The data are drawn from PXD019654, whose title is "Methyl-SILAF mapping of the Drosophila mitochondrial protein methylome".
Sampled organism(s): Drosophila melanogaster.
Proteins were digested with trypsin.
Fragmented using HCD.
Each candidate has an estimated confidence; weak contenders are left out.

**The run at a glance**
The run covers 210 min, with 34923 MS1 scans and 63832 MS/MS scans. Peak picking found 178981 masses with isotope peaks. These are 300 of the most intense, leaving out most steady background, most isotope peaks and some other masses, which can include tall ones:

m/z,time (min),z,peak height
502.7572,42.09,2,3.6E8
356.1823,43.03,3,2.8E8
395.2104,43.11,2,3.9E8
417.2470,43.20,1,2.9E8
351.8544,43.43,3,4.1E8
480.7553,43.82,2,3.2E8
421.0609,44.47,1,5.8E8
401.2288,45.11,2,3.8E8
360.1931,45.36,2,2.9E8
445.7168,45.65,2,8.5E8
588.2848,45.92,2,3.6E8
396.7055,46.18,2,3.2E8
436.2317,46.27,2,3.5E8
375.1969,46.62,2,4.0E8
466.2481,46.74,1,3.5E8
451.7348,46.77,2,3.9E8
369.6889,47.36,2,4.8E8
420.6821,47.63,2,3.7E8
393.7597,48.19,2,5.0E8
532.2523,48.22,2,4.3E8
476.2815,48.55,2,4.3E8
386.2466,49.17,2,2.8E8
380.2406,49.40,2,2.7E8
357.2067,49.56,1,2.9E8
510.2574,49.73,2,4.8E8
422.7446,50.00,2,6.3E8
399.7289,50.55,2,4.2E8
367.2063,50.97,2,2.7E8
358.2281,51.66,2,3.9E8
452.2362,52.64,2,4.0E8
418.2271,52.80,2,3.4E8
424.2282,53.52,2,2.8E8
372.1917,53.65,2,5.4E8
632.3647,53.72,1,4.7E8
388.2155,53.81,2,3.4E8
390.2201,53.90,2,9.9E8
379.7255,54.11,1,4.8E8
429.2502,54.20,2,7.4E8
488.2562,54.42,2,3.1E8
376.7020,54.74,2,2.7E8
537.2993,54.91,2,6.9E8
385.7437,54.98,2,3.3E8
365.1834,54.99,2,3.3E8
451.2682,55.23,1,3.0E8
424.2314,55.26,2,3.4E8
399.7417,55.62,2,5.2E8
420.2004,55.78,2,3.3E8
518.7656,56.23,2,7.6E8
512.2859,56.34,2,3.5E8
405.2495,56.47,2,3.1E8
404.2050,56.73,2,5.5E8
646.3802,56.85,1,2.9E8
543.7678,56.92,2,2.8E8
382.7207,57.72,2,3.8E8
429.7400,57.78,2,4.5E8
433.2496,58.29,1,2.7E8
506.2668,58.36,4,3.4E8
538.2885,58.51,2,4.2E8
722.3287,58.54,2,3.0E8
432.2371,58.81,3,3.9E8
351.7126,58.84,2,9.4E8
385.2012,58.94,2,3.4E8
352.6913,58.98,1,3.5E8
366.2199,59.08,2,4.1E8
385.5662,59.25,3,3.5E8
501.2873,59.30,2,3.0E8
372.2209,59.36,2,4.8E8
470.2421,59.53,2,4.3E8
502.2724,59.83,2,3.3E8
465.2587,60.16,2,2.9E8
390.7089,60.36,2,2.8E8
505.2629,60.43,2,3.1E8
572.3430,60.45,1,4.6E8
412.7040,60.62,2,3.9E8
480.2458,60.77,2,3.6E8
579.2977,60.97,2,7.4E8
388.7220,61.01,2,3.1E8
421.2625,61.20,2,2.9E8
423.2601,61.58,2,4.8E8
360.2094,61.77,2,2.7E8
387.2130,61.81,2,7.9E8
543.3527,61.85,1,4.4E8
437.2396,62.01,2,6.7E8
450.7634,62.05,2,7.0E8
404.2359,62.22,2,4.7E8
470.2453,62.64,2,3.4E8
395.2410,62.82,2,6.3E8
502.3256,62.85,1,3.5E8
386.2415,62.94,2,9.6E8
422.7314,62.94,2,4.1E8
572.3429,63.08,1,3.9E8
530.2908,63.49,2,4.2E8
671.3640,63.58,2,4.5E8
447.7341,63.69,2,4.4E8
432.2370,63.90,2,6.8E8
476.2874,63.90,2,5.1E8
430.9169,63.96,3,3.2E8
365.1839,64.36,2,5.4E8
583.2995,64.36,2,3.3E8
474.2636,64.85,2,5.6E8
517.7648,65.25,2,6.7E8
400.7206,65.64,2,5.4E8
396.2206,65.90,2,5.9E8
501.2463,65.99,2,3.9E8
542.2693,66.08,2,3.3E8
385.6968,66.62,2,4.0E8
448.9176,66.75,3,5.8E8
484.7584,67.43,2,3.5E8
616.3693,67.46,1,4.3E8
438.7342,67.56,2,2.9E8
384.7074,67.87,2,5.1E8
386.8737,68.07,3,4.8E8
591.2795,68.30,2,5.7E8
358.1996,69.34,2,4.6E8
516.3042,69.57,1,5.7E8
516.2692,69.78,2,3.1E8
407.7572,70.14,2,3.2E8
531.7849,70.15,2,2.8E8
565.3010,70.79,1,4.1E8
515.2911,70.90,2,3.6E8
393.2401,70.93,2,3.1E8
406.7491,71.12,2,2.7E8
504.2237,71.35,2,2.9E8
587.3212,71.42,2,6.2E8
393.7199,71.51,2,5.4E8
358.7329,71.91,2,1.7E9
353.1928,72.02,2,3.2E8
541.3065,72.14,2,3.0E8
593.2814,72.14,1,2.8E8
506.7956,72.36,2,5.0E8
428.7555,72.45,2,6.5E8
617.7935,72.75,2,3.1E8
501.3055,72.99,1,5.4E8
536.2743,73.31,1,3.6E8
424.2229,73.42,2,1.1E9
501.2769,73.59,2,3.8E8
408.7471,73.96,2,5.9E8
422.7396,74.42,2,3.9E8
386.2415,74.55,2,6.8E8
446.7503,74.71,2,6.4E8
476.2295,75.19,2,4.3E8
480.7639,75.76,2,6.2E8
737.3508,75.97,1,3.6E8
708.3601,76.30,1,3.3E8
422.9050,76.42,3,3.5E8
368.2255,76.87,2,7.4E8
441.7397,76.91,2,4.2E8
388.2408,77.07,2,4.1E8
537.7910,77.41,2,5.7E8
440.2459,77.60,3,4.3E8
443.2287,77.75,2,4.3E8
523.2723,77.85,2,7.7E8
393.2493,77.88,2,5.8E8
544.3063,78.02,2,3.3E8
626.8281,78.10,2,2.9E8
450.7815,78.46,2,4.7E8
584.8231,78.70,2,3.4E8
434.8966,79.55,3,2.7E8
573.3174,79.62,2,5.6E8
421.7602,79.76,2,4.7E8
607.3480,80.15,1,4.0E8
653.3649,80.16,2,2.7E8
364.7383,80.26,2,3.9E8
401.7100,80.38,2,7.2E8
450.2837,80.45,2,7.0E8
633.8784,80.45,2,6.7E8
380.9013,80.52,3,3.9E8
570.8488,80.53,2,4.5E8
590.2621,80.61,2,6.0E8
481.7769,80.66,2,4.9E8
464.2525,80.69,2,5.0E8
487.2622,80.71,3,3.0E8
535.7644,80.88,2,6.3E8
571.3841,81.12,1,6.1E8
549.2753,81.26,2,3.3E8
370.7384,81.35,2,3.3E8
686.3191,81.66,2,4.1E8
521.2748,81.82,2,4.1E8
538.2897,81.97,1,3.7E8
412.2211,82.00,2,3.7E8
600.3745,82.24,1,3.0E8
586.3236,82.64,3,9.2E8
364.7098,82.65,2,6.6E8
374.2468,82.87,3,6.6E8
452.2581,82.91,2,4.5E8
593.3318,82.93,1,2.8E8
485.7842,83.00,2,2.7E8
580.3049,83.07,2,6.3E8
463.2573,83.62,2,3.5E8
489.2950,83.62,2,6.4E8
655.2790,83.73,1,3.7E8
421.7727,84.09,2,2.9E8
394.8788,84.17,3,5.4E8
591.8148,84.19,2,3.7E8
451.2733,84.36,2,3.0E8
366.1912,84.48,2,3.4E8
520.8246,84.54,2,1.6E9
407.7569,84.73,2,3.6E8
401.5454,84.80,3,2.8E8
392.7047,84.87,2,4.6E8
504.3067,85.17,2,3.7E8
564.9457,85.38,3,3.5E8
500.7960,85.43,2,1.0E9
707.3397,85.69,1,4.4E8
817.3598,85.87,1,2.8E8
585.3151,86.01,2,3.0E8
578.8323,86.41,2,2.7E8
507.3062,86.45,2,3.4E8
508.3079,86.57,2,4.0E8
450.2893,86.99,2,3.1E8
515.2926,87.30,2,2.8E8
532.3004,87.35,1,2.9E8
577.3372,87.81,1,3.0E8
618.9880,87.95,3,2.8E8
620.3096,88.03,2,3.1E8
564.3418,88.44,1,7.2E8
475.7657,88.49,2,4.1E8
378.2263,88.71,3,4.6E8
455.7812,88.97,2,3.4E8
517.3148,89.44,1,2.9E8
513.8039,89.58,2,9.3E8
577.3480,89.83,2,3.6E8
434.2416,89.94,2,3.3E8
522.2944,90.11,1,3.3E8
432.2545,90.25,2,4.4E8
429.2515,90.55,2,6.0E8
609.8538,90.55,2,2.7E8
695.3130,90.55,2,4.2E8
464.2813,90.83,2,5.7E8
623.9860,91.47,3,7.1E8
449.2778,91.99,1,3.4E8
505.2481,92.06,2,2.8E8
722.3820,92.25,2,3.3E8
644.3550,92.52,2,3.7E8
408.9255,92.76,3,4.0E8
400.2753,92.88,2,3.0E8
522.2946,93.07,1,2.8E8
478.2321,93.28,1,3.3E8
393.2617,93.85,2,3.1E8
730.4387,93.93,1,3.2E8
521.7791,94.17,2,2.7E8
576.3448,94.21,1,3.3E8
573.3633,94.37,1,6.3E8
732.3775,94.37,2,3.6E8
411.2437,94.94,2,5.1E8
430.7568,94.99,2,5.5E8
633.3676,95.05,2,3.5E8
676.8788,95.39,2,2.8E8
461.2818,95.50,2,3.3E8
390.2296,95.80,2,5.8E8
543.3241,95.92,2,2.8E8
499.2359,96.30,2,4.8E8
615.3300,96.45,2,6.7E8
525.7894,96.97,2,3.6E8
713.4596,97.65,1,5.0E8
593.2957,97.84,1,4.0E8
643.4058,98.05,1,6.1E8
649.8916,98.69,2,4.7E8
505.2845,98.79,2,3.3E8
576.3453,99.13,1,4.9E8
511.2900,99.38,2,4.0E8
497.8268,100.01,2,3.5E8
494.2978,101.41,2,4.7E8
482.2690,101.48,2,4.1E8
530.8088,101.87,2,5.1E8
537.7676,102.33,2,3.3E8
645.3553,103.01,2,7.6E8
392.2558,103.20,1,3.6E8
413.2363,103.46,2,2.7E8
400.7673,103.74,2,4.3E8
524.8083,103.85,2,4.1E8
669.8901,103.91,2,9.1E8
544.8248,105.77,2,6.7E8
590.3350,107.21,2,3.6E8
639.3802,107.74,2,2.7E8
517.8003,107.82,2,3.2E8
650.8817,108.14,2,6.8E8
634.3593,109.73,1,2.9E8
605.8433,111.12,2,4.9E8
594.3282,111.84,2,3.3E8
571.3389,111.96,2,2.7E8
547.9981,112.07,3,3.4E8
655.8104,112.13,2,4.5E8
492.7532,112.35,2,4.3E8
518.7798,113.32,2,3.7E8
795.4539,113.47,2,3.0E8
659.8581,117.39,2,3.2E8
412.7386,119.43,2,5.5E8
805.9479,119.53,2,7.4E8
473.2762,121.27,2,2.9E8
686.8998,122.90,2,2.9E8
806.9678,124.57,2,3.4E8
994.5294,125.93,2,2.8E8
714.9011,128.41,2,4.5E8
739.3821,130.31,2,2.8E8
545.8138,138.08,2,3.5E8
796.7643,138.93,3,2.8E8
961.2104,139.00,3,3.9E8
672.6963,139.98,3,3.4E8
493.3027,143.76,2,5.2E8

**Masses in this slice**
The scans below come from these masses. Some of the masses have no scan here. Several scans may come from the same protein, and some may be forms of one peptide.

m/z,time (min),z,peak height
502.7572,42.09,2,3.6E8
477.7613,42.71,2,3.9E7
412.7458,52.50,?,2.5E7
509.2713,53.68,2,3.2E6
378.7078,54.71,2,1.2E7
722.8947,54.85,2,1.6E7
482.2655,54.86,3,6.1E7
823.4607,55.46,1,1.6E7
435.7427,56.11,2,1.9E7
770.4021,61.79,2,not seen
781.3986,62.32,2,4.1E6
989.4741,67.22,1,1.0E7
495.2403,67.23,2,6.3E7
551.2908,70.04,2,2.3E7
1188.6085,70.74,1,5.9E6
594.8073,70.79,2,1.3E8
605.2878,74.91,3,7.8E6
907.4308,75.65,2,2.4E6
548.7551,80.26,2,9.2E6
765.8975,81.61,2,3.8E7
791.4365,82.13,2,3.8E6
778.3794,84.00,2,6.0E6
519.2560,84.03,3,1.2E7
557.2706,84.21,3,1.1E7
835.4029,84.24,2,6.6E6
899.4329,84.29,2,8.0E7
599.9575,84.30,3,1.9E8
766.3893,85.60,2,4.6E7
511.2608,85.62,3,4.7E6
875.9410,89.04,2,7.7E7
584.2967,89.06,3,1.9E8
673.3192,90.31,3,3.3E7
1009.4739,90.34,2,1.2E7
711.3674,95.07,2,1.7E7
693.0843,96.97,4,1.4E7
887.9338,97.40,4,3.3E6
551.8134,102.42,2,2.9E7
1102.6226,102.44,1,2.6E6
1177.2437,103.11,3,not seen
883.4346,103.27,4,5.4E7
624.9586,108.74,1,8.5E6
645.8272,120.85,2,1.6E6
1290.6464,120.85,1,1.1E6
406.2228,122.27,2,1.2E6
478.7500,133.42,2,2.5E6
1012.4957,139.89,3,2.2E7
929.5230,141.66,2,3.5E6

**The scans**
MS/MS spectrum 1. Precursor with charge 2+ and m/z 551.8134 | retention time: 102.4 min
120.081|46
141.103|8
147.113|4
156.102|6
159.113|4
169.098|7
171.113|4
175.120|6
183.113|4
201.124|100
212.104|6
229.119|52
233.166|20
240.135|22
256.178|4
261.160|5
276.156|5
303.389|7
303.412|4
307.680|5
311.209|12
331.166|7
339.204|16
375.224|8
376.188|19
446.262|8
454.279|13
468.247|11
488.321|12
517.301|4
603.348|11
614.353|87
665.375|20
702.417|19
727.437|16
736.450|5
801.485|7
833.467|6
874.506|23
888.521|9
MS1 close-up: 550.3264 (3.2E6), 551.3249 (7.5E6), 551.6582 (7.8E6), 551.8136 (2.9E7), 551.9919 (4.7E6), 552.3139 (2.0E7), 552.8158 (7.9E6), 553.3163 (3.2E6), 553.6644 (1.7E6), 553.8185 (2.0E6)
Candidate: DIFIPAAVEK, firm
Protein: Glutamate dehydrogenase, mitochondrial (Gdh, P54385)
Ions assigned: 120.081 -> imm(F); 141.103 -> PA-CO internal; 147.113 -> y1; 169.098 -> PA internal; 171.113 -> AV internal; 201.124 -> a2; 229.119 -> b2; 233.166 -> IF-CO internal; 240.135 -> PAA internal; 261.160 -> IF internal; 276.156 -> y2; 307.680 -> y6^2; 339.204 -> PAAV internal; 375.224 -> y3; 376.188 -> b3; 446.262 -> y4; 468.247 -> PAAVE internal; 517.301 -> y5; 614.353 -> y6; 727.437 -> y7; 874.506 -> y8

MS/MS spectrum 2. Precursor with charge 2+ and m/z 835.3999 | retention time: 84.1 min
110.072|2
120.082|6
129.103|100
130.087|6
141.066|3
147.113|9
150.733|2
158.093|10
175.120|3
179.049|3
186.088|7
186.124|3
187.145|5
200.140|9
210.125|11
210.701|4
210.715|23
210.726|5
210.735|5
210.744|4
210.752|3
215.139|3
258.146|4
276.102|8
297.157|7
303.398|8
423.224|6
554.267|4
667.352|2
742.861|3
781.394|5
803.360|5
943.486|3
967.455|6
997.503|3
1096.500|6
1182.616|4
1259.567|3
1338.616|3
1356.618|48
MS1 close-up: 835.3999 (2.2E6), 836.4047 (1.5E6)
Candidate: NAKPYEGENLMFEK, firm
Protein: Glutamate dehydrogenase, mitochondrial (Gdh, P54385)
Ions assigned: 120.082 -> imm(F); 129.103 -> y1-H2O; 130.087 -> y1-NH3; 147.113 -> y1; 158.093 -> a2; 186.088 -> b2; 258.146 -> y2-H2O; 297.157 -> b3-NH3; 423.224 -> y3; 554.267 -> y4; 667.352 -> y5; 742.861 -> y12^2; 781.394 -> y6; 967.455 -> y8; 1096.500 -> y9; 1259.567 -> y10; 1338.616 -> y11-H2O; 1356.618 -> y11

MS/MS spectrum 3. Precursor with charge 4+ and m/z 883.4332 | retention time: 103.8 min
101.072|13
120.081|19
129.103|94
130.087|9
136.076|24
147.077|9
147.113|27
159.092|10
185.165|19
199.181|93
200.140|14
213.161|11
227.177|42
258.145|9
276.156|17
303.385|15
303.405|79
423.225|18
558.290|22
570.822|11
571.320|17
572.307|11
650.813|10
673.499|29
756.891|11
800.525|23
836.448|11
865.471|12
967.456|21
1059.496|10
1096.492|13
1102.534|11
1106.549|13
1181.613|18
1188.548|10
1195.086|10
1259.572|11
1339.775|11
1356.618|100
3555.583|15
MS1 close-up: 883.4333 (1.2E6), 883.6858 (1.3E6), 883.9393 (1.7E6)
Against scan 2, this peptide measures about 1860.92 Da heavier. The peaks in common include that scan's y1, y3, y8, y9, y10 and y11.
Candidate: LLEDYKNEHGTIVGYQN[+0.9840]AKPYEGENLMFEK, tentative / LLEDYKNEHGTIVGYQNAKPYEGENLMFEK as its M+1 isotope, speculative / LLEDYKNEHGTIVGYQ[+0.9840]NAKPYEGENLMFEK, speculative
Protein: Glutamate dehydrogenase, mitochondrial (Gdh, P54385)
Ions assigned (first sequence): 101.072 -> imm(Q); 120.081 -> imm(F); 129.103 -> y1-H2O; 130.087 -> y1-NH3; 136.076 -> imm(Y); 147.113 -> y1; 185.165 -> IV-CO internal; 199.181 -> a2; 200.140 -> AK internal; 213.161 -> IV internal; 227.177 -> b2; 258.145 -> y2-H2O; 276.156 -> y2; 423.225 -> y3; 650.813 -> b11^2; 756.891 -> b13^2; 967.456 -> y8; 1059.496 -> y18^2; 1096.492 -> y9; 1195.086 -> y21^2; 1259.572 -> y10; 1356.618 -> y11

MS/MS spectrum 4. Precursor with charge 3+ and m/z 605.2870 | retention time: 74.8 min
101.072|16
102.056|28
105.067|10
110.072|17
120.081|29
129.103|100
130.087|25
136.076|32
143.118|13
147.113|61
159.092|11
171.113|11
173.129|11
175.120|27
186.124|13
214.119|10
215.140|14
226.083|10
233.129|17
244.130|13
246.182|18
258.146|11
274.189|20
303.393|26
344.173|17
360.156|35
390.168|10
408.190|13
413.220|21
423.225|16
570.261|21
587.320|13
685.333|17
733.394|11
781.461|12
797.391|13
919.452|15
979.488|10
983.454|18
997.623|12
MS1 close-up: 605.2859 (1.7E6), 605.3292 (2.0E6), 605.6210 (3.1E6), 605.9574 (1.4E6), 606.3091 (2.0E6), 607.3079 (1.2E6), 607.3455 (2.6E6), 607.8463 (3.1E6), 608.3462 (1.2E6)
Candidate: QNAKPYEGENLM[+15.9949]FEK, good
Protein: Glutamate dehydrogenase, mitochondrial (Gdh, P54385)
Ions assigned: 101.072 -> a1; 102.056 -> imm(E); 120.081 -> imm(F); 129.103 -> y1-H2O; 130.087 -> y1-NH3; 136.076 -> imm(Y); 147.113 -> y1; 226.083 -> b2-NH3; 258.146 -> y2-H2O; 390.168 -> PYE internal; 423.225 -> y3; 570.261 -> y4; 685.333 -> b6-NH3; 733.394 -> y6-CH4SO; 797.391 -> y6; 919.452 -> y8-CH4SO; 983.454 -> y8

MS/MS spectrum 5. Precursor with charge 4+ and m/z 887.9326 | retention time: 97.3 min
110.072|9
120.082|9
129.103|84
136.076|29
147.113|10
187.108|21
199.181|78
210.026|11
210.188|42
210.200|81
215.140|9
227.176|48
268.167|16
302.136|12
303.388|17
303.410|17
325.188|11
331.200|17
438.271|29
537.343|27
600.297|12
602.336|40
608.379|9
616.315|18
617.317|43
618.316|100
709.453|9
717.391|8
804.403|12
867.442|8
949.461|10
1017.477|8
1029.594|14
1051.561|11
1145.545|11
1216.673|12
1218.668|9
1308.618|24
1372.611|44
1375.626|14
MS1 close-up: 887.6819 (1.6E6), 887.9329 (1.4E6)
Candidate: LLEDYKNEHGTIVGYQNAKPYEGENLM[+15.9949]FEK as its M+3 isotope, tentative / LLEDYKN[+0.9840]EHGTIVGYQNAKPYEGENLM[+15.9949]FEK as its M+2 isotope, speculative
Protein: Glutamate dehydrogenase, mitochondrial (Gdh, P54385), if the peptide is right
Ions assigned (first sequence): 110.072 -> imm(H); 120.082 -> imm(F); 129.103 -> y1-H2O; 136.076 -> imm(Y); 147.113 -> y1; 199.181 -> a2; 227.176 -> b2; 600.297 -> b10^2; 1017.477 -> y17^2; 1308.618 -> y11-CH4SO; 1372.611 -> y11

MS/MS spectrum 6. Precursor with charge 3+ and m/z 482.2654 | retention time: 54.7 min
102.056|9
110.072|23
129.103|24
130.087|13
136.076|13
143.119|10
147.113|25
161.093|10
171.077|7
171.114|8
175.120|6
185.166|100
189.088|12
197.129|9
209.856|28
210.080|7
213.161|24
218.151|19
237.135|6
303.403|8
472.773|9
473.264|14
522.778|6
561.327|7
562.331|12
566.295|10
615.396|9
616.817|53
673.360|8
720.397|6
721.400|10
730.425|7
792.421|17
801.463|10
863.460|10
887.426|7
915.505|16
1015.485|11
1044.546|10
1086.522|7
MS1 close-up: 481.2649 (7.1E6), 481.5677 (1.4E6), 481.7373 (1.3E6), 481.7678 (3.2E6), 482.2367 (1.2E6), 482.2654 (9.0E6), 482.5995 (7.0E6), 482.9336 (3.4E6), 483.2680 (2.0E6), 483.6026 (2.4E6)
Candidate: VITSENAN[+0.9840]RIQAK, firm
Protein: Glutamate dehydrogenase, mitochondrial (Gdh, P54385)
Ions assigned: 102.056 -> imm(E); 129.103 -> y1-H2O; 130.087 -> y1-NH3; 147.113 -> y1; 161.093 -> TS-CO internal; 171.077 -> TS-H2O internal; 185.166 -> a2; 189.088 -> TS internal; 213.161 -> b2; 218.151 -> y2; 522.778 -> y9^2; 566.295 -> y10^2; 615.396 -> y5; 616.817 -> y11^2; 673.360 -> y12^2; 730.425 -> y6; 801.463 -> y7; 915.505 -> y8; 1044.546 -> y9

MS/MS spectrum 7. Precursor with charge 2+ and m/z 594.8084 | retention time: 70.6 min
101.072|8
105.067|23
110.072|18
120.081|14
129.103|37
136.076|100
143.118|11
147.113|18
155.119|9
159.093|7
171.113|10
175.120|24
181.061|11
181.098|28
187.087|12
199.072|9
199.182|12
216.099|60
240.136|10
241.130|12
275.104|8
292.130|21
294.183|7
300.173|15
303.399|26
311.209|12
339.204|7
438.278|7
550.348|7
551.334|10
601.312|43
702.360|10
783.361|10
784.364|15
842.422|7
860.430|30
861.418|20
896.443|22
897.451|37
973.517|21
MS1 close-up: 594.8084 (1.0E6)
Candidate: SQIGTTPGWGGK, good
Protein: Glutamate dehydrogenase, mitochondrial (Gdh, P54385)
Ions assigned: 101.072 -> imm(Q); 129.103 -> y1-H2O; 147.113 -> y1; 159.093 -> imm(W); 199.072 -> b2-NH3; 216.099 -> b2; 601.312 -> y6; 702.360 -> y7; 842.422 -> y9-H2O; 860.430 -> y9; 973.517 -> y10

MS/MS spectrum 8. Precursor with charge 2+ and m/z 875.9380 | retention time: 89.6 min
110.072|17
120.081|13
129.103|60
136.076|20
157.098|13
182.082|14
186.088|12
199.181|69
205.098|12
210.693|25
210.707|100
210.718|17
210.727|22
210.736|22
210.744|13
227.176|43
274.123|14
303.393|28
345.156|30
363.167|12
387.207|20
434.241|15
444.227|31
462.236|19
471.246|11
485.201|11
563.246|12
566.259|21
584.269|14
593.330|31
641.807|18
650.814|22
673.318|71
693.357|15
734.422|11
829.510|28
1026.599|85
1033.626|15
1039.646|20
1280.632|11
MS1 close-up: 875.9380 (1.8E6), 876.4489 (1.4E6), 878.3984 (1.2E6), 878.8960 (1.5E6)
Candidate: LLEDYKNEHGTIVGY, fair
Protein: Glutamate dehydrogenase, mitochondrial (Gdh, P54385), if the peptide is right
Ions assigned: 110.072 -> imm(H); 136.076 -> imm(Y); 182.082 -> y1; 199.181 -> a2; 227.176 -> b2; 471.246 -> b4; 641.807 -> b11-H2O^2; 650.814 -> b11^2; 1280.632 -> y11

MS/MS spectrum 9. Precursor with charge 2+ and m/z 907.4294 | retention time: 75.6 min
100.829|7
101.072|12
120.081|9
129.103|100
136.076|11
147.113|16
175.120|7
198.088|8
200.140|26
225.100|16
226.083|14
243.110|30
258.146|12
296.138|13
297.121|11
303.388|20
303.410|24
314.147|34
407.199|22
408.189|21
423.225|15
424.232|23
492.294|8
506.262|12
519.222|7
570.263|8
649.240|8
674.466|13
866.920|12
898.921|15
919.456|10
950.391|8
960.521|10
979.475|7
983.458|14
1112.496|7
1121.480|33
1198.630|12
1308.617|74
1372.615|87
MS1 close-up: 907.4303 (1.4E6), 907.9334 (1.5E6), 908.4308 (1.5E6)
The same neutral mass as scan 4, in a different charge state. Recurring here: that scan's y1, y3, y4 and y8.
Candidate: QNAKPYEGENLM[+15.9949]FEK, firm
Protein: Glutamate dehydrogenase, mitochondrial (Gdh, P54385)
Ions assigned: 101.072 -> a1; 120.081 -> imm(F); 129.103 -> y1-H2O; 136.076 -> imm(Y); 147.113 -> y1; 200.140 -> AK internal; 225.100 -> b2-H2O; 226.083 -> b2-NH3; 243.110 -> b2; 258.146 -> y2-H2O; 296.138 -> b3-H2O; 297.121 -> b3-NH3; 314.147 -> b3; 407.199 -> b7-H2O^2; 423.225 -> y3; 424.232 -> b4-H2O; 506.262 -> y4-CH4SO; 570.263 -> y4; 898.921 -> precursor-NH3^2; 919.456 -> y8-CH4SO; 983.458 -> y8; 1112.496 -> y9; 1308.617 -> y11-CH4SO; 1372.615 -> y11

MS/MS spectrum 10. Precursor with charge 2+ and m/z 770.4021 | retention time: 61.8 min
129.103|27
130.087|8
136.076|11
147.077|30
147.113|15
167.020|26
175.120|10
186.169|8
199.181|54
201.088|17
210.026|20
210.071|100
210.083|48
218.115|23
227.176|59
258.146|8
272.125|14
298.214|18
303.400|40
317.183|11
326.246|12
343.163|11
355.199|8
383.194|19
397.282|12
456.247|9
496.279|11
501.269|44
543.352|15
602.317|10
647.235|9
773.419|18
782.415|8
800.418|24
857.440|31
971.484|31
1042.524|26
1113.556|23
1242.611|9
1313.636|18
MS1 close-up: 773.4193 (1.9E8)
Candidate: IIAEAANGPTTPAADK, good
Protein: Glutamate dehydrogenase, mitochondrial (Gdh, P54385)
Ions assigned: 129.103 -> y1-H2O; 130.087 -> y1-NH3; 147.113 -> y1; 199.181 -> a2; 201.088 -> AE internal; 227.176 -> b2; 272.125 -> AEA internal; 298.214 -> b3; 343.163 -> AEAA internal; 501.269 -> y5; 602.317 -> y6; 782.415 -> y8-H2O; 800.418 -> y8; 857.440 -> y9; 971.484 -> y10; 1042.524 -> y11; 1113.556 -> y12; 1242.611 -> y13; 1313.636 -> y14

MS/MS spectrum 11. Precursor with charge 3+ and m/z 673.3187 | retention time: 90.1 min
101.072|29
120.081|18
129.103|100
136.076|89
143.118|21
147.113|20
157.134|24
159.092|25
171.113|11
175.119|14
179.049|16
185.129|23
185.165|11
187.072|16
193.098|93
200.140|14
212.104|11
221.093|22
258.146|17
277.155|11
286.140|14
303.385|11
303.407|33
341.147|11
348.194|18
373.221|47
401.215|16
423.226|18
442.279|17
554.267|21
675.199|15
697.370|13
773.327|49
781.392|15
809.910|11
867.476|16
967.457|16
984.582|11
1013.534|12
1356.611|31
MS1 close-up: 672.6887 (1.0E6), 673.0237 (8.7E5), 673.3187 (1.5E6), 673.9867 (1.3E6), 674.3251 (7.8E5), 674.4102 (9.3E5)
Compared with scan 2, the neutral mass is about 348.15 Da heavier. Shared peaks include scan 2's y1, y3, y4, y6, y8 and y11.
Candidate: GYQNAKPYEGENLMFEK, good
Protein: Glutamate dehydrogenase, mitochondrial (Gdh, P54385)
Ions assigned: 101.072 -> imm(Q); 120.081 -> imm(F); 129.103 -> y1-H2O; 136.076 -> imm(Y); 147.113 -> y1; 193.098 -> a2; 221.093 -> b2; 258.146 -> y2-H2O; 423.226 -> y3; 554.267 -> y4; 781.392 -> y6; 967.457 -> y8; 1356.611 -> y11

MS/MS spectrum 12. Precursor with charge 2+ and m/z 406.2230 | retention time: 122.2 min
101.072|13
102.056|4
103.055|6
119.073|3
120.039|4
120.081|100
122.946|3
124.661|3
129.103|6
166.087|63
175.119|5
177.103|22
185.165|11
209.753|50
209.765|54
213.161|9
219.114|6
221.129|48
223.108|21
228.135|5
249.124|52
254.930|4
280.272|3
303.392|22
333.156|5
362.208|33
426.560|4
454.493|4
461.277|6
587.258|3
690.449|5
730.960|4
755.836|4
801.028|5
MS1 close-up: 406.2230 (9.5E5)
Candidate: TFIVQGF, firm
Protein: Glutamate dehydrogenase, mitochondrial (Gdh, P54385)
Ions assigned: 101.072 -> imm(Q); 120.081 -> imm(F); 166.087 -> y1; 185.165 -> IV-CO internal; 213.161 -> IV internal; 221.129 -> a2; 223.108 -> y2; 228.135 -> VQ internal; 249.124 -> b2; 333.156 -> y3-H2O; 362.208 -> b3; 461.277 -> b4

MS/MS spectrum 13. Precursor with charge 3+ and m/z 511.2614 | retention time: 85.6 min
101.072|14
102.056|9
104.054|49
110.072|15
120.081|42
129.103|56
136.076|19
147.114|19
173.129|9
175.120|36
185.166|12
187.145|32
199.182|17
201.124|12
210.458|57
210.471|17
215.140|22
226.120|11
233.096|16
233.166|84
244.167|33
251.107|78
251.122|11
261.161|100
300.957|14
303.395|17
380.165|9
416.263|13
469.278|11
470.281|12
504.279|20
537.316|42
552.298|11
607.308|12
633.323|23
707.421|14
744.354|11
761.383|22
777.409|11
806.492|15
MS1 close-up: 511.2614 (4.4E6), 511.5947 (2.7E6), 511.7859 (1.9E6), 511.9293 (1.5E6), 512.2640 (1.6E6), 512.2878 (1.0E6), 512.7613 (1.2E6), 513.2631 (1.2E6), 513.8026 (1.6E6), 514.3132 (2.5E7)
Candidate: IINDESVQESLER, good
Protein: Glutamate dehydrogenase, mitochondrial (Gdh, P54385)
Ions assigned: 101.072 -> imm(Q); 102.056 -> imm(E); 175.120 -> y1; 199.182 -> a2; 504.279 -> y4; 633.323 -> y5; 744.354 -> y6-NH3; 761.383 -> y6

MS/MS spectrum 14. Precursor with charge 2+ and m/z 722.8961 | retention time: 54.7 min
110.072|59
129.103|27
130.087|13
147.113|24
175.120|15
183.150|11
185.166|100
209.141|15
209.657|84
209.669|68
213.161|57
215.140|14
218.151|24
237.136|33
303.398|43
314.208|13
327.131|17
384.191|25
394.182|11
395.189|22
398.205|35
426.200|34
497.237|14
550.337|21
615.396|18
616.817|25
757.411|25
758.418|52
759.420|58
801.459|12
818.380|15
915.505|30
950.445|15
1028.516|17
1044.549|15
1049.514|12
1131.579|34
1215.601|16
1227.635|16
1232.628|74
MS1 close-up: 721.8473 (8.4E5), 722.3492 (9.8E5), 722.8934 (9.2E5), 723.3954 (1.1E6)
Same neutral mass as scan 6, at another charge and at about the same time. Shared peaks include scan 6's b2, y1, y2, y5, y7, y8, y9 and y11^2.
Candidate: VITSENAN[+0.9840]RIQAK, firm
Protein: Glutamate dehydrogenase, mitochondrial (Gdh, P54385)
Ions assigned: 129.103 -> y1-H2O; 130.087 -> y1-NH3; 147.113 -> y1; 185.166 -> a2; 213.161 -> b2; 218.151 -> y2; 314.208 -> b3; 615.396 -> y5; 616.817 -> y11^2; 801.459 -> y7; 915.505 -> y8; 1044.549 -> y9; 1131.579 -> y10; 1215.601 -> y11-NH3; 1227.635 -> b11; 1232.628 -> y11

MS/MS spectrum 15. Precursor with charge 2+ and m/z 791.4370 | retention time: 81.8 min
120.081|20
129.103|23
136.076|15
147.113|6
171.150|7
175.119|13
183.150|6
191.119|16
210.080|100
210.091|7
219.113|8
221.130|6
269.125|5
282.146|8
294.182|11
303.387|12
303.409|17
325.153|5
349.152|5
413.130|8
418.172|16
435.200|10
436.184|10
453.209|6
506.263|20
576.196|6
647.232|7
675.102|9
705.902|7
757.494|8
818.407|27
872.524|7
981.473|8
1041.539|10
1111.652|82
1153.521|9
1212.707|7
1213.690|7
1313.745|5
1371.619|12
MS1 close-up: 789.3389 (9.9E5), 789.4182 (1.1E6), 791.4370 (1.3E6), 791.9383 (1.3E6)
Candidate: NGPTTPAADKILIDR, firm
Protein: Glutamate dehydrogenase, mitochondrial (Gdh, P54385)
Ions assigned: 175.119 -> y1; 269.125 -> b3; 453.209 -> b5-H2O; 705.902 -> y13^2; 757.494 -> y6; 872.524 -> y7; 1111.652 -> y10; 1212.707 -> y11; 1313.745 -> y12

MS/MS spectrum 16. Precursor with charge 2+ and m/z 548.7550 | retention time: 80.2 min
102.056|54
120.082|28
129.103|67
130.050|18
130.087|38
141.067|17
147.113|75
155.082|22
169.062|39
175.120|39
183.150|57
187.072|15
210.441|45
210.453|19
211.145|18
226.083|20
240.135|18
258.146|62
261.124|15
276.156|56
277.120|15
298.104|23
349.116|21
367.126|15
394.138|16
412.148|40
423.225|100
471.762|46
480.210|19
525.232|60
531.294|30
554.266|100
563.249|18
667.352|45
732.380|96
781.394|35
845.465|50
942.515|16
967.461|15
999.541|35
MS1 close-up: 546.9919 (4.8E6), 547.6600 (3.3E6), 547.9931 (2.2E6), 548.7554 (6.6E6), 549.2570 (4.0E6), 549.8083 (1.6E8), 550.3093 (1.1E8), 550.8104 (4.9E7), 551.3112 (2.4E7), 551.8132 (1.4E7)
Against scan 2, the neutral mass is about 573.29 Da lighter. Shared peaks include that scan's y1, y3, y4, y5, y6 and y8.
Candidate: EGENLMFEK, firm
Protein: Glutamate dehydrogenase, mitochondrial (Gdh, P54385)
Ions assigned: 102.056 -> a1; 120.082 -> imm(F); 129.103 -> y1-H2O; 130.087 -> y1-NH3; 147.113 -> y1; 169.062 -> b2-H2O; 187.072 -> b2; 258.146 -> y2-H2O; 276.156 -> y2; 277.120 -> FE internal; 298.104 -> b3-H2O; 412.148 -> b4-H2O; 423.225 -> y3; 525.232 -> b5-H2O; 554.266 -> y4; 667.352 -> y5; 781.394 -> y6; 967.461 -> y8

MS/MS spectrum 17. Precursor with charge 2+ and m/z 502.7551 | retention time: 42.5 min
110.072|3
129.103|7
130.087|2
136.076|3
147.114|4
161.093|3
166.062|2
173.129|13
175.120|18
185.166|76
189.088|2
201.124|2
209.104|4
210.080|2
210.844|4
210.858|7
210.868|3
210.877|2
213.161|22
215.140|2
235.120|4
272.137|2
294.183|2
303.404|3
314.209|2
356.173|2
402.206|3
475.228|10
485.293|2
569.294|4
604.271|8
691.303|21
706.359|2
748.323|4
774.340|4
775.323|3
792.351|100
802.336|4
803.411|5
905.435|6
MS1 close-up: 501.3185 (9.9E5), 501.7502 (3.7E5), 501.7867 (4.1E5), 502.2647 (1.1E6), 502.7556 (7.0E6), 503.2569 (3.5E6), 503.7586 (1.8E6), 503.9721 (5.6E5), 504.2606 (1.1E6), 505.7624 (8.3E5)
Relative to scan 6, the neutral mass is about 440.28 Da lighter. The peaks in common include scan 6's b2. Moved by the same mass: that scan's y5 to 175.120 (y1 here), y8 to 475.228 (y4 here), y9 to 604.271 (y5 here).
Candidate: VITSEN[+0.9840]ANR, fair / VITSENAN[+0.9840]R, speculative
Protein: Glutamate dehydrogenase, mitochondrial (Gdh, P54385)
Ions assigned (first sequence): 161.093 -> TS-CO internal; 175.120 -> y1; 185.166 -> a2; 189.088 -> TS internal; 213.161 -> b2; 215.140 -> IT internal; 272.137 -> y2-NH3; 314.209 -> b3; 475.228 -> y4; 604.271 -> y5; 691.303 -> y6; 774.340 -> y7-H2O; 775.323 -> y7-NH3; 792.351 -> y7; 905.435 -> y8

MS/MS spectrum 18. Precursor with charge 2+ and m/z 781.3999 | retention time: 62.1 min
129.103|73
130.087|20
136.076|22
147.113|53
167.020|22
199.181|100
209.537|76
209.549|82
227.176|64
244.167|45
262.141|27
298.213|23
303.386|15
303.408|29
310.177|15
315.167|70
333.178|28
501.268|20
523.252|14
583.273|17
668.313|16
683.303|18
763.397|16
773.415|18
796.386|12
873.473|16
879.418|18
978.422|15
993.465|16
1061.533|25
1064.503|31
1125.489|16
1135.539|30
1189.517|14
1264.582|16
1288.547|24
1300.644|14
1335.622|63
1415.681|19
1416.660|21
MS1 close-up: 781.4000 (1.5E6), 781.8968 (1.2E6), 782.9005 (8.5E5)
Candidate: no reliable match

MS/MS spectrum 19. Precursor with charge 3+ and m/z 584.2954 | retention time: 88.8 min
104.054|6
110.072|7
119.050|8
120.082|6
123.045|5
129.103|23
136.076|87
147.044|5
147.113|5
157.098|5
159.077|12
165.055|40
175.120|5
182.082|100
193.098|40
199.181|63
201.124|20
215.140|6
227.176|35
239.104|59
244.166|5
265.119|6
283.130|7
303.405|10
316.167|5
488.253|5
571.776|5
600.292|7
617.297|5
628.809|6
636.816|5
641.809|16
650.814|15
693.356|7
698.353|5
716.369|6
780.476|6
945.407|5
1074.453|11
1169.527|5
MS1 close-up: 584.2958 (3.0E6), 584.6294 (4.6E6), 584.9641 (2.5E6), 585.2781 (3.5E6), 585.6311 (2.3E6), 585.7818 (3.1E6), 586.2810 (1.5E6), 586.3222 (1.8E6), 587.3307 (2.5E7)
Candidate: LLEDYKNEHGTIVGY, good
Protein: Glutamate dehydrogenase, mitochondrial (Gdh, P54385)
Ions assigned: 110.072 -> imm(H); 129.103 -> VG-CO internal; 136.076 -> imm(Y); 157.098 -> VG internal; 159.077 -> GT internal; 182.082 -> y1; 199.181 -> a2; 215.140 -> TI internal; 227.176 -> b2; 239.104 -> y2; 571.776 -> b9^2; 600.292 -> b10^2; 641.809 -> b11-H2O^2; 650.814 -> b11^2; 698.353 -> b12-H2O^2

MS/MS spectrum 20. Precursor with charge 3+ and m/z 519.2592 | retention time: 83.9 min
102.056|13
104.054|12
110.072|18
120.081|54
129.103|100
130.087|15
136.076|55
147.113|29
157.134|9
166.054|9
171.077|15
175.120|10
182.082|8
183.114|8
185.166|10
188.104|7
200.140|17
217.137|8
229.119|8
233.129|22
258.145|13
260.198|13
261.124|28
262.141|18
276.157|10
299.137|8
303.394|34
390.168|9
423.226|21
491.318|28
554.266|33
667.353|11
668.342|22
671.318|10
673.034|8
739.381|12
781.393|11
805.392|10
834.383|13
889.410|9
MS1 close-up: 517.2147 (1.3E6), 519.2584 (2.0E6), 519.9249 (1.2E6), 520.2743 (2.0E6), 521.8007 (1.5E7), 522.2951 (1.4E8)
Compared with scan 2, this peptide measures about 114.03 Da lighter. Shared peaks include scan 2's y1, y3, y4, y5 and y6.
Candidate: AKPYEGENLMFEK, good
Protein: Glutamate dehydrogenase, mitochondrial (Gdh, P54385)
Ions assigned: 102.056 -> imm(E); 104.054 -> imm(M); 120.081 -> imm(F); 129.103 -> y1-H2O; 130.087 -> y1-NH3; 136.076 -> imm(Y); 147.113 -> y1; 183.114 -> b2-NH3; 200.140 -> b2; 258.145 -> y2-H2O; 276.157 -> y2; 390.168 -> PYE internal; 423.226 -> y3; 554.266 -> y4; 667.353 -> y5; 781.393 -> y6; 889.410 -> b8

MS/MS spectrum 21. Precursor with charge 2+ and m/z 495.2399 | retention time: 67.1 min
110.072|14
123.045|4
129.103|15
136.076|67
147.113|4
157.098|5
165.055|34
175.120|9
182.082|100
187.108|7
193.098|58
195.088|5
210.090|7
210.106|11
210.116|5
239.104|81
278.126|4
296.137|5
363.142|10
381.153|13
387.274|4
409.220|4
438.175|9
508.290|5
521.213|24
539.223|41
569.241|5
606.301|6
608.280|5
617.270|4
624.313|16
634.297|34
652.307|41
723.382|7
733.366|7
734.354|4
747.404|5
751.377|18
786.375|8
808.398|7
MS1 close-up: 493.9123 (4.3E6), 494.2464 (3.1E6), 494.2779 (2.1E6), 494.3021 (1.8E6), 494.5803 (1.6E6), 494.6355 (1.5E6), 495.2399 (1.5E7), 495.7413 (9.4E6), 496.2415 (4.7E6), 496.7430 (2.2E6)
Candidate: NEHGTIVGY, firm
Protein: Glutamate dehydrogenase, mitochondrial (Gdh, P54385)
Ions assigned: 110.072 -> imm(H); 129.103 -> VG-CO internal; 136.076 -> imm(Y); 157.098 -> VG internal; 182.082 -> y1; 195.088 -> HG internal; 239.104 -> y2; 278.126 -> HGT-H2O internal; 296.137 -> HGT internal; 363.142 -> b3-H2O; 381.153 -> b3; 409.220 -> HGTI internal; 438.175 -> b4; 521.213 -> b5-H2O; 539.223 -> b5; 624.313 -> a6; 634.297 -> b6-H2O; 652.307 -> b6; 723.382 -> a7; 733.366 -> b7-H2O; 734.354 -> b7-NH3; 751.377 -> b7; 808.398 -> b8

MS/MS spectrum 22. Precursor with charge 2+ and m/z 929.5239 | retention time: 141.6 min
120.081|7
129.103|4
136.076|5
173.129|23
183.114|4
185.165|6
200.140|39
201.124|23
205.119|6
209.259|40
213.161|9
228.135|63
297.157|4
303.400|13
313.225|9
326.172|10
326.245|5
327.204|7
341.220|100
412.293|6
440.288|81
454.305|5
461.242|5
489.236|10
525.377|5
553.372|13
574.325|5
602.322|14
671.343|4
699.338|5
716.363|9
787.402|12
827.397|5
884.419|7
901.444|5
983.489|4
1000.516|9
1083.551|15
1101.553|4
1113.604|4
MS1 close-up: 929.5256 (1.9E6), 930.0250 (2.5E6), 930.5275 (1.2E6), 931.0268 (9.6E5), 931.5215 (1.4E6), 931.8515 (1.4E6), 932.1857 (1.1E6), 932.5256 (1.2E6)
Candidate: NILVIPDLYINAGGVTVS, fair
Protein: Glutamate dehydrogenase, mitochondrial (Gdh, P54385), if the peptide is right
Ions assigned: 136.076 -> imm(Y); 173.129 -> VT-CO internal; 183.114 -> VT-H2O internal; 185.165 -> LV-CO internal; 200.140 -> a2; 201.124 -> VT internal; 205.119 -> y2; 213.161 -> LV internal; 228.135 -> b2; 313.225 -> a3; 326.172 -> IPD internal; 326.245 -> ILV internal; 341.220 -> b3; 412.293 -> a4; 440.288 -> b4; 489.236 -> PDLY internal; 525.377 -> a5; 553.372 -> b5; 602.322 -> PDLYI internal; 716.363 -> PDLYIN internal

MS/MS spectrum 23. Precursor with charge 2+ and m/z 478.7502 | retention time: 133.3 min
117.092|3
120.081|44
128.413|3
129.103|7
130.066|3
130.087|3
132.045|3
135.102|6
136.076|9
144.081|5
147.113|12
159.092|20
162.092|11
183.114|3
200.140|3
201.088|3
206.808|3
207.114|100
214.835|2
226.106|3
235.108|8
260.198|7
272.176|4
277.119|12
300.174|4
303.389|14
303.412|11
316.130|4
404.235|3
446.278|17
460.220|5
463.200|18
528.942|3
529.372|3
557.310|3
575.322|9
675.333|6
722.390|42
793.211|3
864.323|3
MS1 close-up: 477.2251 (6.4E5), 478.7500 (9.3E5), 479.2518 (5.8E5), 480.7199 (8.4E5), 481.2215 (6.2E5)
Candidate: SFFEWLK, firm
Protein: Glutamate dehydrogenase, mitochondrial (Gdh, P54385)
Ions assigned: 120.081 -> imm(F); 129.103 -> y1-H2O; 130.087 -> y1-NH3; 147.113 -> y1; 159.092 -> imm(W); 207.114 -> a2; 235.108 -> b2; 260.198 -> y2; 272.176 -> WL-CO internal; 277.119 -> FE internal; 300.174 -> WL internal; 316.130 -> EW internal; 446.278 -> y3; 463.200 -> FEW internal; 557.310 -> y4-H2O; 575.322 -> y4; 722.390 -> y5

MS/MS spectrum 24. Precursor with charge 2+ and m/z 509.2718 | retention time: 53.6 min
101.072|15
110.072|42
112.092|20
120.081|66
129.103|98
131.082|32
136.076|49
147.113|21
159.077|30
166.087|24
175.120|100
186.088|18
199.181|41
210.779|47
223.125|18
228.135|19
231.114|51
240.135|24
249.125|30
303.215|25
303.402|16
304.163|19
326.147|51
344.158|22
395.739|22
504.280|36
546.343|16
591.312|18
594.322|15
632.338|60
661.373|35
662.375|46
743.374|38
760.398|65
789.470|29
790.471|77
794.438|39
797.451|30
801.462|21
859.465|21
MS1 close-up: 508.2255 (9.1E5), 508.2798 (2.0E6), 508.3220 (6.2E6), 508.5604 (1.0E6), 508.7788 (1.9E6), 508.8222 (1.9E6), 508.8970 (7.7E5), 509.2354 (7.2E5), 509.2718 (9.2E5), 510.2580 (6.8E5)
Candidate: ASVQQSIER, firm
Protein: Glutamate dehydrogenase, mitochondrial (Gdh, P54385)
Ions assigned: 101.072 -> imm(Q); 131.082 -> a2; 159.077 -> b2; 175.120 -> y1; 240.135 -> b3-H2O; 304.163 -> y2; 326.147 -> QQS-H2O internal; 344.158 -> QQS internal; 504.280 -> y4; 632.338 -> y5; 743.374 -> y6-NH3; 760.398 -> y6; 859.465 -> y7

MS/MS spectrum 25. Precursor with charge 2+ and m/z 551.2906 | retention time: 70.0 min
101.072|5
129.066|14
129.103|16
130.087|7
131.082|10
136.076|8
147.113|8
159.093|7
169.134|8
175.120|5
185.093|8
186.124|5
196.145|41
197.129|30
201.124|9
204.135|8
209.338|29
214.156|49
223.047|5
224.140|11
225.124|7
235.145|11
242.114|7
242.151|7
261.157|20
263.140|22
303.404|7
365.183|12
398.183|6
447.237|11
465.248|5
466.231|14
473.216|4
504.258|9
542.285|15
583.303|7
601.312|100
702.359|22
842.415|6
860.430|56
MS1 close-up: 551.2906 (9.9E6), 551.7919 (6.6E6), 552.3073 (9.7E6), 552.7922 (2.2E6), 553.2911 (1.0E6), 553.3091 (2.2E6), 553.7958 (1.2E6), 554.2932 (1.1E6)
Compared with scan 7, the neutral mass is about 87.04 Da lighter. Shared peaks include that scan's y1, y6, y7 and y9.
Candidate: QIGTTPGWGGK, firm
Protein: Glutamate dehydrogenase, mitochondrial (Gdh, P54385)
Ions assigned: 101.072 -> a1; 129.103 -> y1-H2O; 130.087 -> y1-NH3; 147.113 -> y1; 159.093 -> imm(W); 186.124 -> y2-H2O; 204.135 -> y2; 214.156 -> a2; 224.140 -> b2-H2O; 225.124 -> b2-NH3; 242.151 -> b2; 261.157 -> y3; 398.183 -> PGWG internal; 447.237 -> y4; 504.258 -> y5; 542.285 -> precursor-H2O^2; 601.312 -> y6; 702.359 -> y7; 842.415 -> y9-H2O; 860.430 -> y9

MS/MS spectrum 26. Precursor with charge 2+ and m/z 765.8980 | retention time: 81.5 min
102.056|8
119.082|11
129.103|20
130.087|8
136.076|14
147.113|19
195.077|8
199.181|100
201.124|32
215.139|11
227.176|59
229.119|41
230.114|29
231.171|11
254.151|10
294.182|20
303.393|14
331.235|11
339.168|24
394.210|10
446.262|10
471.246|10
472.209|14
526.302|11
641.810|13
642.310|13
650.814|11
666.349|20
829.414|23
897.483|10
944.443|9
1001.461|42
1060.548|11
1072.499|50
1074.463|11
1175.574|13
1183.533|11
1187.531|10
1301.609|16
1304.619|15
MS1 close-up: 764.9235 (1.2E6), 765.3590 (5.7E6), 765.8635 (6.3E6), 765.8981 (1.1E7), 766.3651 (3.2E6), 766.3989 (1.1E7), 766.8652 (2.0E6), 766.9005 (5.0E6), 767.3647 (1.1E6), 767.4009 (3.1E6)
Candidate: LLEDYKNEHGTIV, firm
Protein: Glutamate dehydrogenase, mitochondrial (Gdh, P54385)
Ions assigned: 102.056 -> imm(E); 136.076 -> imm(Y); 199.181 -> a2; 227.176 -> b2; 231.171 -> y2; 471.246 -> b4; 526.302 -> y5; 641.810 -> b11-H2O^2; 642.310 -> b11-H2O^2 isotope; 650.814 -> b11^2; 897.483 -> y8; 1060.548 -> y9; 1175.574 -> y10; 1304.619 -> y11

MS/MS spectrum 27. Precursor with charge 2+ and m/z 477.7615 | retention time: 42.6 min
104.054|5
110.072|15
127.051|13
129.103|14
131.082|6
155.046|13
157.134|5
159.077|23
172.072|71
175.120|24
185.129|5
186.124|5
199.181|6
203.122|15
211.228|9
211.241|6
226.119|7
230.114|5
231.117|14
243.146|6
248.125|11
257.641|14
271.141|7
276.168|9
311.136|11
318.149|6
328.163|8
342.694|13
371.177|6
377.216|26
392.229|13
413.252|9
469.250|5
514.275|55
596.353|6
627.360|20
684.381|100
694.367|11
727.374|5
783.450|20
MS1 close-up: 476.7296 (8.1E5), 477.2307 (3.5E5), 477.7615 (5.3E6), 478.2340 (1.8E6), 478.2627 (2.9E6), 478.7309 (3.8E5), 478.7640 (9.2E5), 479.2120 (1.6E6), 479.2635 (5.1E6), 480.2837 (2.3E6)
Candidate: GNVGLHTTR, firm
Protein: Glutamate dehydrogenase, mitochondrial (Gdh, P54385)
Ions assigned: 110.072 -> imm(H); 155.046 -> b2-NH3; 172.072 -> b2; 175.120 -> y1; 243.146 -> a3; 257.641 -> y4^2; 271.141 -> b3; 276.168 -> y2; 311.136 -> b4-NH3; 328.163 -> b4; 342.694 -> y6^2; 377.216 -> y3; 392.229 -> y7^2; 469.250 -> precursor-NH3^2; 514.275 -> y4; 627.360 -> y5; 684.381 -> y6; 783.450 -> y7

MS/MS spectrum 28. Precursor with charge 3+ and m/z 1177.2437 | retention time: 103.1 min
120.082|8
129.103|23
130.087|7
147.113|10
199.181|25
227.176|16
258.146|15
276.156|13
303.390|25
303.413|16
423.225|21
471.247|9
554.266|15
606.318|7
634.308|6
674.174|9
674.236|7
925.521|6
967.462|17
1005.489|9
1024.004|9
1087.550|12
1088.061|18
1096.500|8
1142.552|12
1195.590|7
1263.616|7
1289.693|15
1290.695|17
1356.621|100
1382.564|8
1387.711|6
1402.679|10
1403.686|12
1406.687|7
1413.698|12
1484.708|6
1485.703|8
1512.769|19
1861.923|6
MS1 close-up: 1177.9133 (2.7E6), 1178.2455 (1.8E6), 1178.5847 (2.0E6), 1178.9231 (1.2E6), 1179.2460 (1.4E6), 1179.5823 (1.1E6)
Relative to scan 11, this peptide measures about 1511.77 Da heavier. Shared peaks include scan 11's y1, y3, y4, y8 and y11.
Candidate: LLEDYKNEHGTIVGYQNAKPYEGENLMFEK, firm
Protein: Glutamate dehydrogenase, mitochondrial (Gdh, P54385)
Ions assigned: 120.082 -> imm(F); 129.103 -> y1-H2O; 130.087 -> y1-NH3; 147.113 -> y1; 199.181 -> a2; 227.176 -> b2; 258.146 -> y2-H2O; 276.156 -> y2; 423.225 -> y3; 471.247 -> b4; 554.266 -> y4; 606.318 -> a5; 634.308 -> b5; 967.462 -> y8; 1005.489 -> b8; 1087.550 -> b19^2; 1088.061 -> b19^2 isotope; 1096.500 -> y9; 1142.552 -> b9; 1356.621 -> y11; 1413.698 -> b12; 1484.708 -> y12; 1485.703 -> y12 isotope; 1512.769 -> b13

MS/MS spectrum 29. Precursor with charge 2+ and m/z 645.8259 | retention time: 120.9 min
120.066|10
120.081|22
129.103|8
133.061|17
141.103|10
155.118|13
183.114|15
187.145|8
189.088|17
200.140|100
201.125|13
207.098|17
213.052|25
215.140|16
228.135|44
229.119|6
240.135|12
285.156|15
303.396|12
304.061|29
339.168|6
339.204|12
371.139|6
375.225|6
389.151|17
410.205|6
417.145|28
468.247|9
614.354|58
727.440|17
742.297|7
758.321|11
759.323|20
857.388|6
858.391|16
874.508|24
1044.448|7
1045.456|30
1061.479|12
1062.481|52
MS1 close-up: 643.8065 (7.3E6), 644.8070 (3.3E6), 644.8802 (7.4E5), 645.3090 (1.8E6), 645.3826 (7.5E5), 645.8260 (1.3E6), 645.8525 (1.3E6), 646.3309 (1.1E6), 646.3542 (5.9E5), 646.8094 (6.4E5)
Against scan 1, the neutral mass is about 188.03 Da heavier. The peaks in common include that scan's y3, y6, y7 and y8. Shifted by that mass: that scan's b2 to 417.145 (b3 here).
Candidate: [+27.9949]-C[+57.0215]DIFIPAAVEK, good
Protein: Glutamate dehydrogenase, mitochondrial (Gdh, P54385)
Ions assigned: 120.081 -> imm(F); 129.103 -> y1-H2O; 240.135 -> PAA internal; 304.061 -> b2; 339.204 -> PAAV internal; 375.225 -> y3; 389.151 -> a3; 417.145 -> b3; 468.247 -> PAAVE internal; 614.354 -> y6; 727.440 -> y7; 874.508 -> y8

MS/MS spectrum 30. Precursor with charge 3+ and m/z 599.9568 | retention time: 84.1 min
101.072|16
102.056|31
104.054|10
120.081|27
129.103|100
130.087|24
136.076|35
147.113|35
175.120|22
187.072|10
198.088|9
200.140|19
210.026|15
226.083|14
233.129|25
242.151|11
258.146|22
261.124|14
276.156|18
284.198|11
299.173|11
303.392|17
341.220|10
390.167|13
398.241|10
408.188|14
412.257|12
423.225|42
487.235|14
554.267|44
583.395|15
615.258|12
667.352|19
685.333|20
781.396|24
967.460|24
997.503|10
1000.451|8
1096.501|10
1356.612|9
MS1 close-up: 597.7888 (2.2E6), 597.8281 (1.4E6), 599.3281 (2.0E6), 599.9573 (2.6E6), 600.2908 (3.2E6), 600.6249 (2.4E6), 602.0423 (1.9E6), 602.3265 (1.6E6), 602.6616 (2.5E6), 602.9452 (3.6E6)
Against scan 4, this peptide measures about 15.99 Da lighter. Recurring here: scan 4's y1 and y3. Moved by the same mass: that scan's y4 to 554.267, y6 to 781.396, y8 to 967.460.
Candidate: QNAKPYEGENLMFEK, firm
Protein: Glutamate dehydrogenase, mitochondrial (Gdh, P54385)
Ions assigned: 101.072 -> a1; 102.056 -> imm(E); 104.054 -> imm(M); 120.081 -> imm(F); 129.103 -> y1-H2O; 130.087 -> y1-NH3; 136.076 -> imm(Y); 147.113 -> y1; 187.072 -> EG internal; 200.140 -> AK internal; 226.083 -> b2-NH3; 233.129 -> PY-CO internal; 258.146 -> y2-H2O; 261.124 -> PY internal; 276.156 -> y2; 390.167 -> PYE internal; 423.225 -> y3; 554.267 -> y4; 667.352 -> y5; 685.333 -> b6-NH3; 781.396 -> y6; 967.460 -> y8; 1096.501 -> y9; 1356.612 -> y11

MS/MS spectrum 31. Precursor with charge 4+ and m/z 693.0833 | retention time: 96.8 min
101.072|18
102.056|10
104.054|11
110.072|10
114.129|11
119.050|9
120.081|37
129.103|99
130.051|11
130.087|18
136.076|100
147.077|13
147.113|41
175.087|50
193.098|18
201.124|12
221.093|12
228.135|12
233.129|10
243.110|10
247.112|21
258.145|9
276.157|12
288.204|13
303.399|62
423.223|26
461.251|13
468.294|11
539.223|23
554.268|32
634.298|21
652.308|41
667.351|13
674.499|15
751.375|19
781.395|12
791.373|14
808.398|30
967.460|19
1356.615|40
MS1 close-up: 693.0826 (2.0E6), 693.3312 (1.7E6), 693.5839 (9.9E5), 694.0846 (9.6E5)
Candidate: NEHGTIVGYQNAKPYEGENLMFEK as its M+1 isotope, good
Protein: Glutamate dehydrogenase, mitochondrial (Gdh, P54385)
Ions assigned: 101.072 -> imm(Q); 102.056 -> imm(E); 104.054 -> imm(M); 110.072 -> imm(H); 120.081 -> imm(F); 129.103 -> y1-H2O; 130.087 -> y1-NH3; 136.076 -> imm(Y); 147.113 -> y1; 193.098 -> GY-CO internal; 221.093 -> GY internal; 228.135 -> NL internal; 243.110 -> QN internal; 258.145 -> y2-H2O; 276.157 -> y2; 423.223 -> y3; 539.223 -> b5; 554.268 -> y4; 634.298 -> b6-H2O; 652.308 -> b6; 667.351 -> y5; 751.375 -> b7; 781.395 -> y6; 791.373 -> b8-NH3; 808.398 -> b8; 967.460 -> y8; 1356.615 -> y11

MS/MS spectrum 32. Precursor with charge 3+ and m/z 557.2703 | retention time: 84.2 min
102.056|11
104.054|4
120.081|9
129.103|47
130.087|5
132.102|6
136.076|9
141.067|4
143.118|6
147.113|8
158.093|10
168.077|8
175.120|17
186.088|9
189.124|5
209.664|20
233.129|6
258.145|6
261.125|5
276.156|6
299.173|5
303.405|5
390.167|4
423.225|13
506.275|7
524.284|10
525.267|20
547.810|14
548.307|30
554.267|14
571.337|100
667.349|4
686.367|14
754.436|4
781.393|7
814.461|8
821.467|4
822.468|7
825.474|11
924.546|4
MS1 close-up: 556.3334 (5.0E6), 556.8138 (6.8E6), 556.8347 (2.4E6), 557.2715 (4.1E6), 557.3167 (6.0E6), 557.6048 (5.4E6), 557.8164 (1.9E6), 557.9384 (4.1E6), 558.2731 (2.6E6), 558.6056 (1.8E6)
Same neutral mass as scan 2, in a different charge state and at about the same time. Shared peaks include scan 2's b2, y1, y3, y4, y5 and y6.
Candidate: NAKPYEGENLMFEK, firm
Protein: Glutamate dehydrogenase, mitochondrial (Gdh, P54385)
Ions assigned: 102.056 -> imm(E); 104.054 -> imm(M); 120.081 -> imm(F); 129.103 -> y1-H2O; 130.087 -> y1-NH3; 136.076 -> imm(Y); 147.113 -> y1; 158.093 -> a2; 168.077 -> b2-H2O; 186.088 -> b2; 258.145 -> y2-H2O; 276.156 -> y2; 390.167 -> PYE internal; 423.225 -> y3; 554.267 -> y4; 667.349 -> y5; 781.393 -> y6

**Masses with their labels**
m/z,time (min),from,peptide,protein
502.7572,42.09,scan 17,VITSEN[+0.9840]ANR (site uncertain),Gdh
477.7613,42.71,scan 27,GNVGLHTTR,Gdh
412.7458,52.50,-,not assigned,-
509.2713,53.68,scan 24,ASVQQSIER,Gdh
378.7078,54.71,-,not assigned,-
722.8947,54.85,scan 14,VITSENAN[+0.9840]RIQAK,Gdh
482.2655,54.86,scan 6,VITSENAN[+0.9840]RIQAK,Gdh
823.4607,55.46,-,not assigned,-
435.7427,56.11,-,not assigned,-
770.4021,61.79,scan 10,IIAEAANGPTTPAADK,Gdh
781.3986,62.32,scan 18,not assigned,-
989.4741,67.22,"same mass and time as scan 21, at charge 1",NEHGTIVGY,Gdh
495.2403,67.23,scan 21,NEHGTIVGY,Gdh
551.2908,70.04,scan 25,QIGTTPGWGGK,Gdh
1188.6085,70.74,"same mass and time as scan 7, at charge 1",SQIGTTPGWGGK,Gdh
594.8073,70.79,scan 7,SQIGTTPGWGGK,Gdh
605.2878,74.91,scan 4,QNAKPYEGENLM[+15.9949]FEK,Gdh
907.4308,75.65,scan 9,QNAKPYEGENLM[+15.9949]FEK,Gdh
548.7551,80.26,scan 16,EGENLMFEK,Gdh
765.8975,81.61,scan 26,LLEDYKNEHGTIV,Gdh
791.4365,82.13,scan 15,NGPTTPAADKILIDR,Gdh
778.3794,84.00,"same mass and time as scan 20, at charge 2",AKPYEGENLMFEK,Gdh
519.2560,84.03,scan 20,AKPYEGENLMFEK,Gdh
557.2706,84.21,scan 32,NAKPYEGENLMFEK,Gdh
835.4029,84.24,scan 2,NAKPYEGENLMFEK,Gdh
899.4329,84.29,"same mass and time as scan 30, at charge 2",QNAKPYEGENLMFEK,Gdh
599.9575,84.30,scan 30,QNAKPYEGENLMFEK,Gdh
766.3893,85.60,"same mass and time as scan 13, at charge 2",IINDESVQESLER,Gdh
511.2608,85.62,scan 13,IINDESVQESLER,Gdh
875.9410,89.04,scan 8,LLEDYKNEHGTIVGY (uncertain),"Gdh, if the peptide is right"
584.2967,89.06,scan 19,LLEDYKNEHGTIVGY,Gdh
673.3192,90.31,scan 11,GYQNAKPYEGENLMFEK,Gdh
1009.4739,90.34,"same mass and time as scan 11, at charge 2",GYQNAKPYEGENLMFEK,Gdh
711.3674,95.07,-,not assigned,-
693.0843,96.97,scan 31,NEHGTIVGYQNAKPYEGENLMFEK as its M+1 isotope,Gdh
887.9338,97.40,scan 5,LLEDYKNEHGTIVGYQNAKPYEGENLM[+15.9949]FEK as its M+3 isotope (uncertain),"Gdh, if the peptide is right"
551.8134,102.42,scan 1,DIFIPAAVEK,Gdh
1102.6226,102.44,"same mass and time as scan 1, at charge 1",DIFIPAAVEK,Gdh
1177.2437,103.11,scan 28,LLEDYKNEHGTIVGYQNAKPYEGENLMFEK,Gdh
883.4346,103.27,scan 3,LLEDYKNEHGTIVGYQN[+0.9840]AKPYEGENLMFEK (modification uncertain),Gdh
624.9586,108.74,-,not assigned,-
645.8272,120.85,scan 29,[+27.9949]-C[+57.0215]DIFIPAAVEK,Gdh
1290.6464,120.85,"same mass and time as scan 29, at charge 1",[+27.9949]-C[+57.0215]DIFIPAAVEK,Gdh
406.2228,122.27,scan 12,TFIVQGF,Gdh
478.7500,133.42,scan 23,SFFEWLK,Gdh
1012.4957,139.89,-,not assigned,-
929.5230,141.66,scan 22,NILVIPDLYINAGGVTVS (uncertain),"Gdh, if the peptide is right"

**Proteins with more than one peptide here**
- Scans 1, 2, 3, 4, 6, 7, 9, 10, 11, 12, 13, 14, 15, 16, 17, 19, 20, 21, 23, 24, 25, 26, 27, 28, 29, 30, 31 and 32: 23 peptides of Glutamate dehydrogenase, mitochondrial (Gdh, P54385). These scans cover residues 282-309, 338-412, 430-436 and 460-481 of its 562 residues. Scans 5, 8 and 22 may belong here too.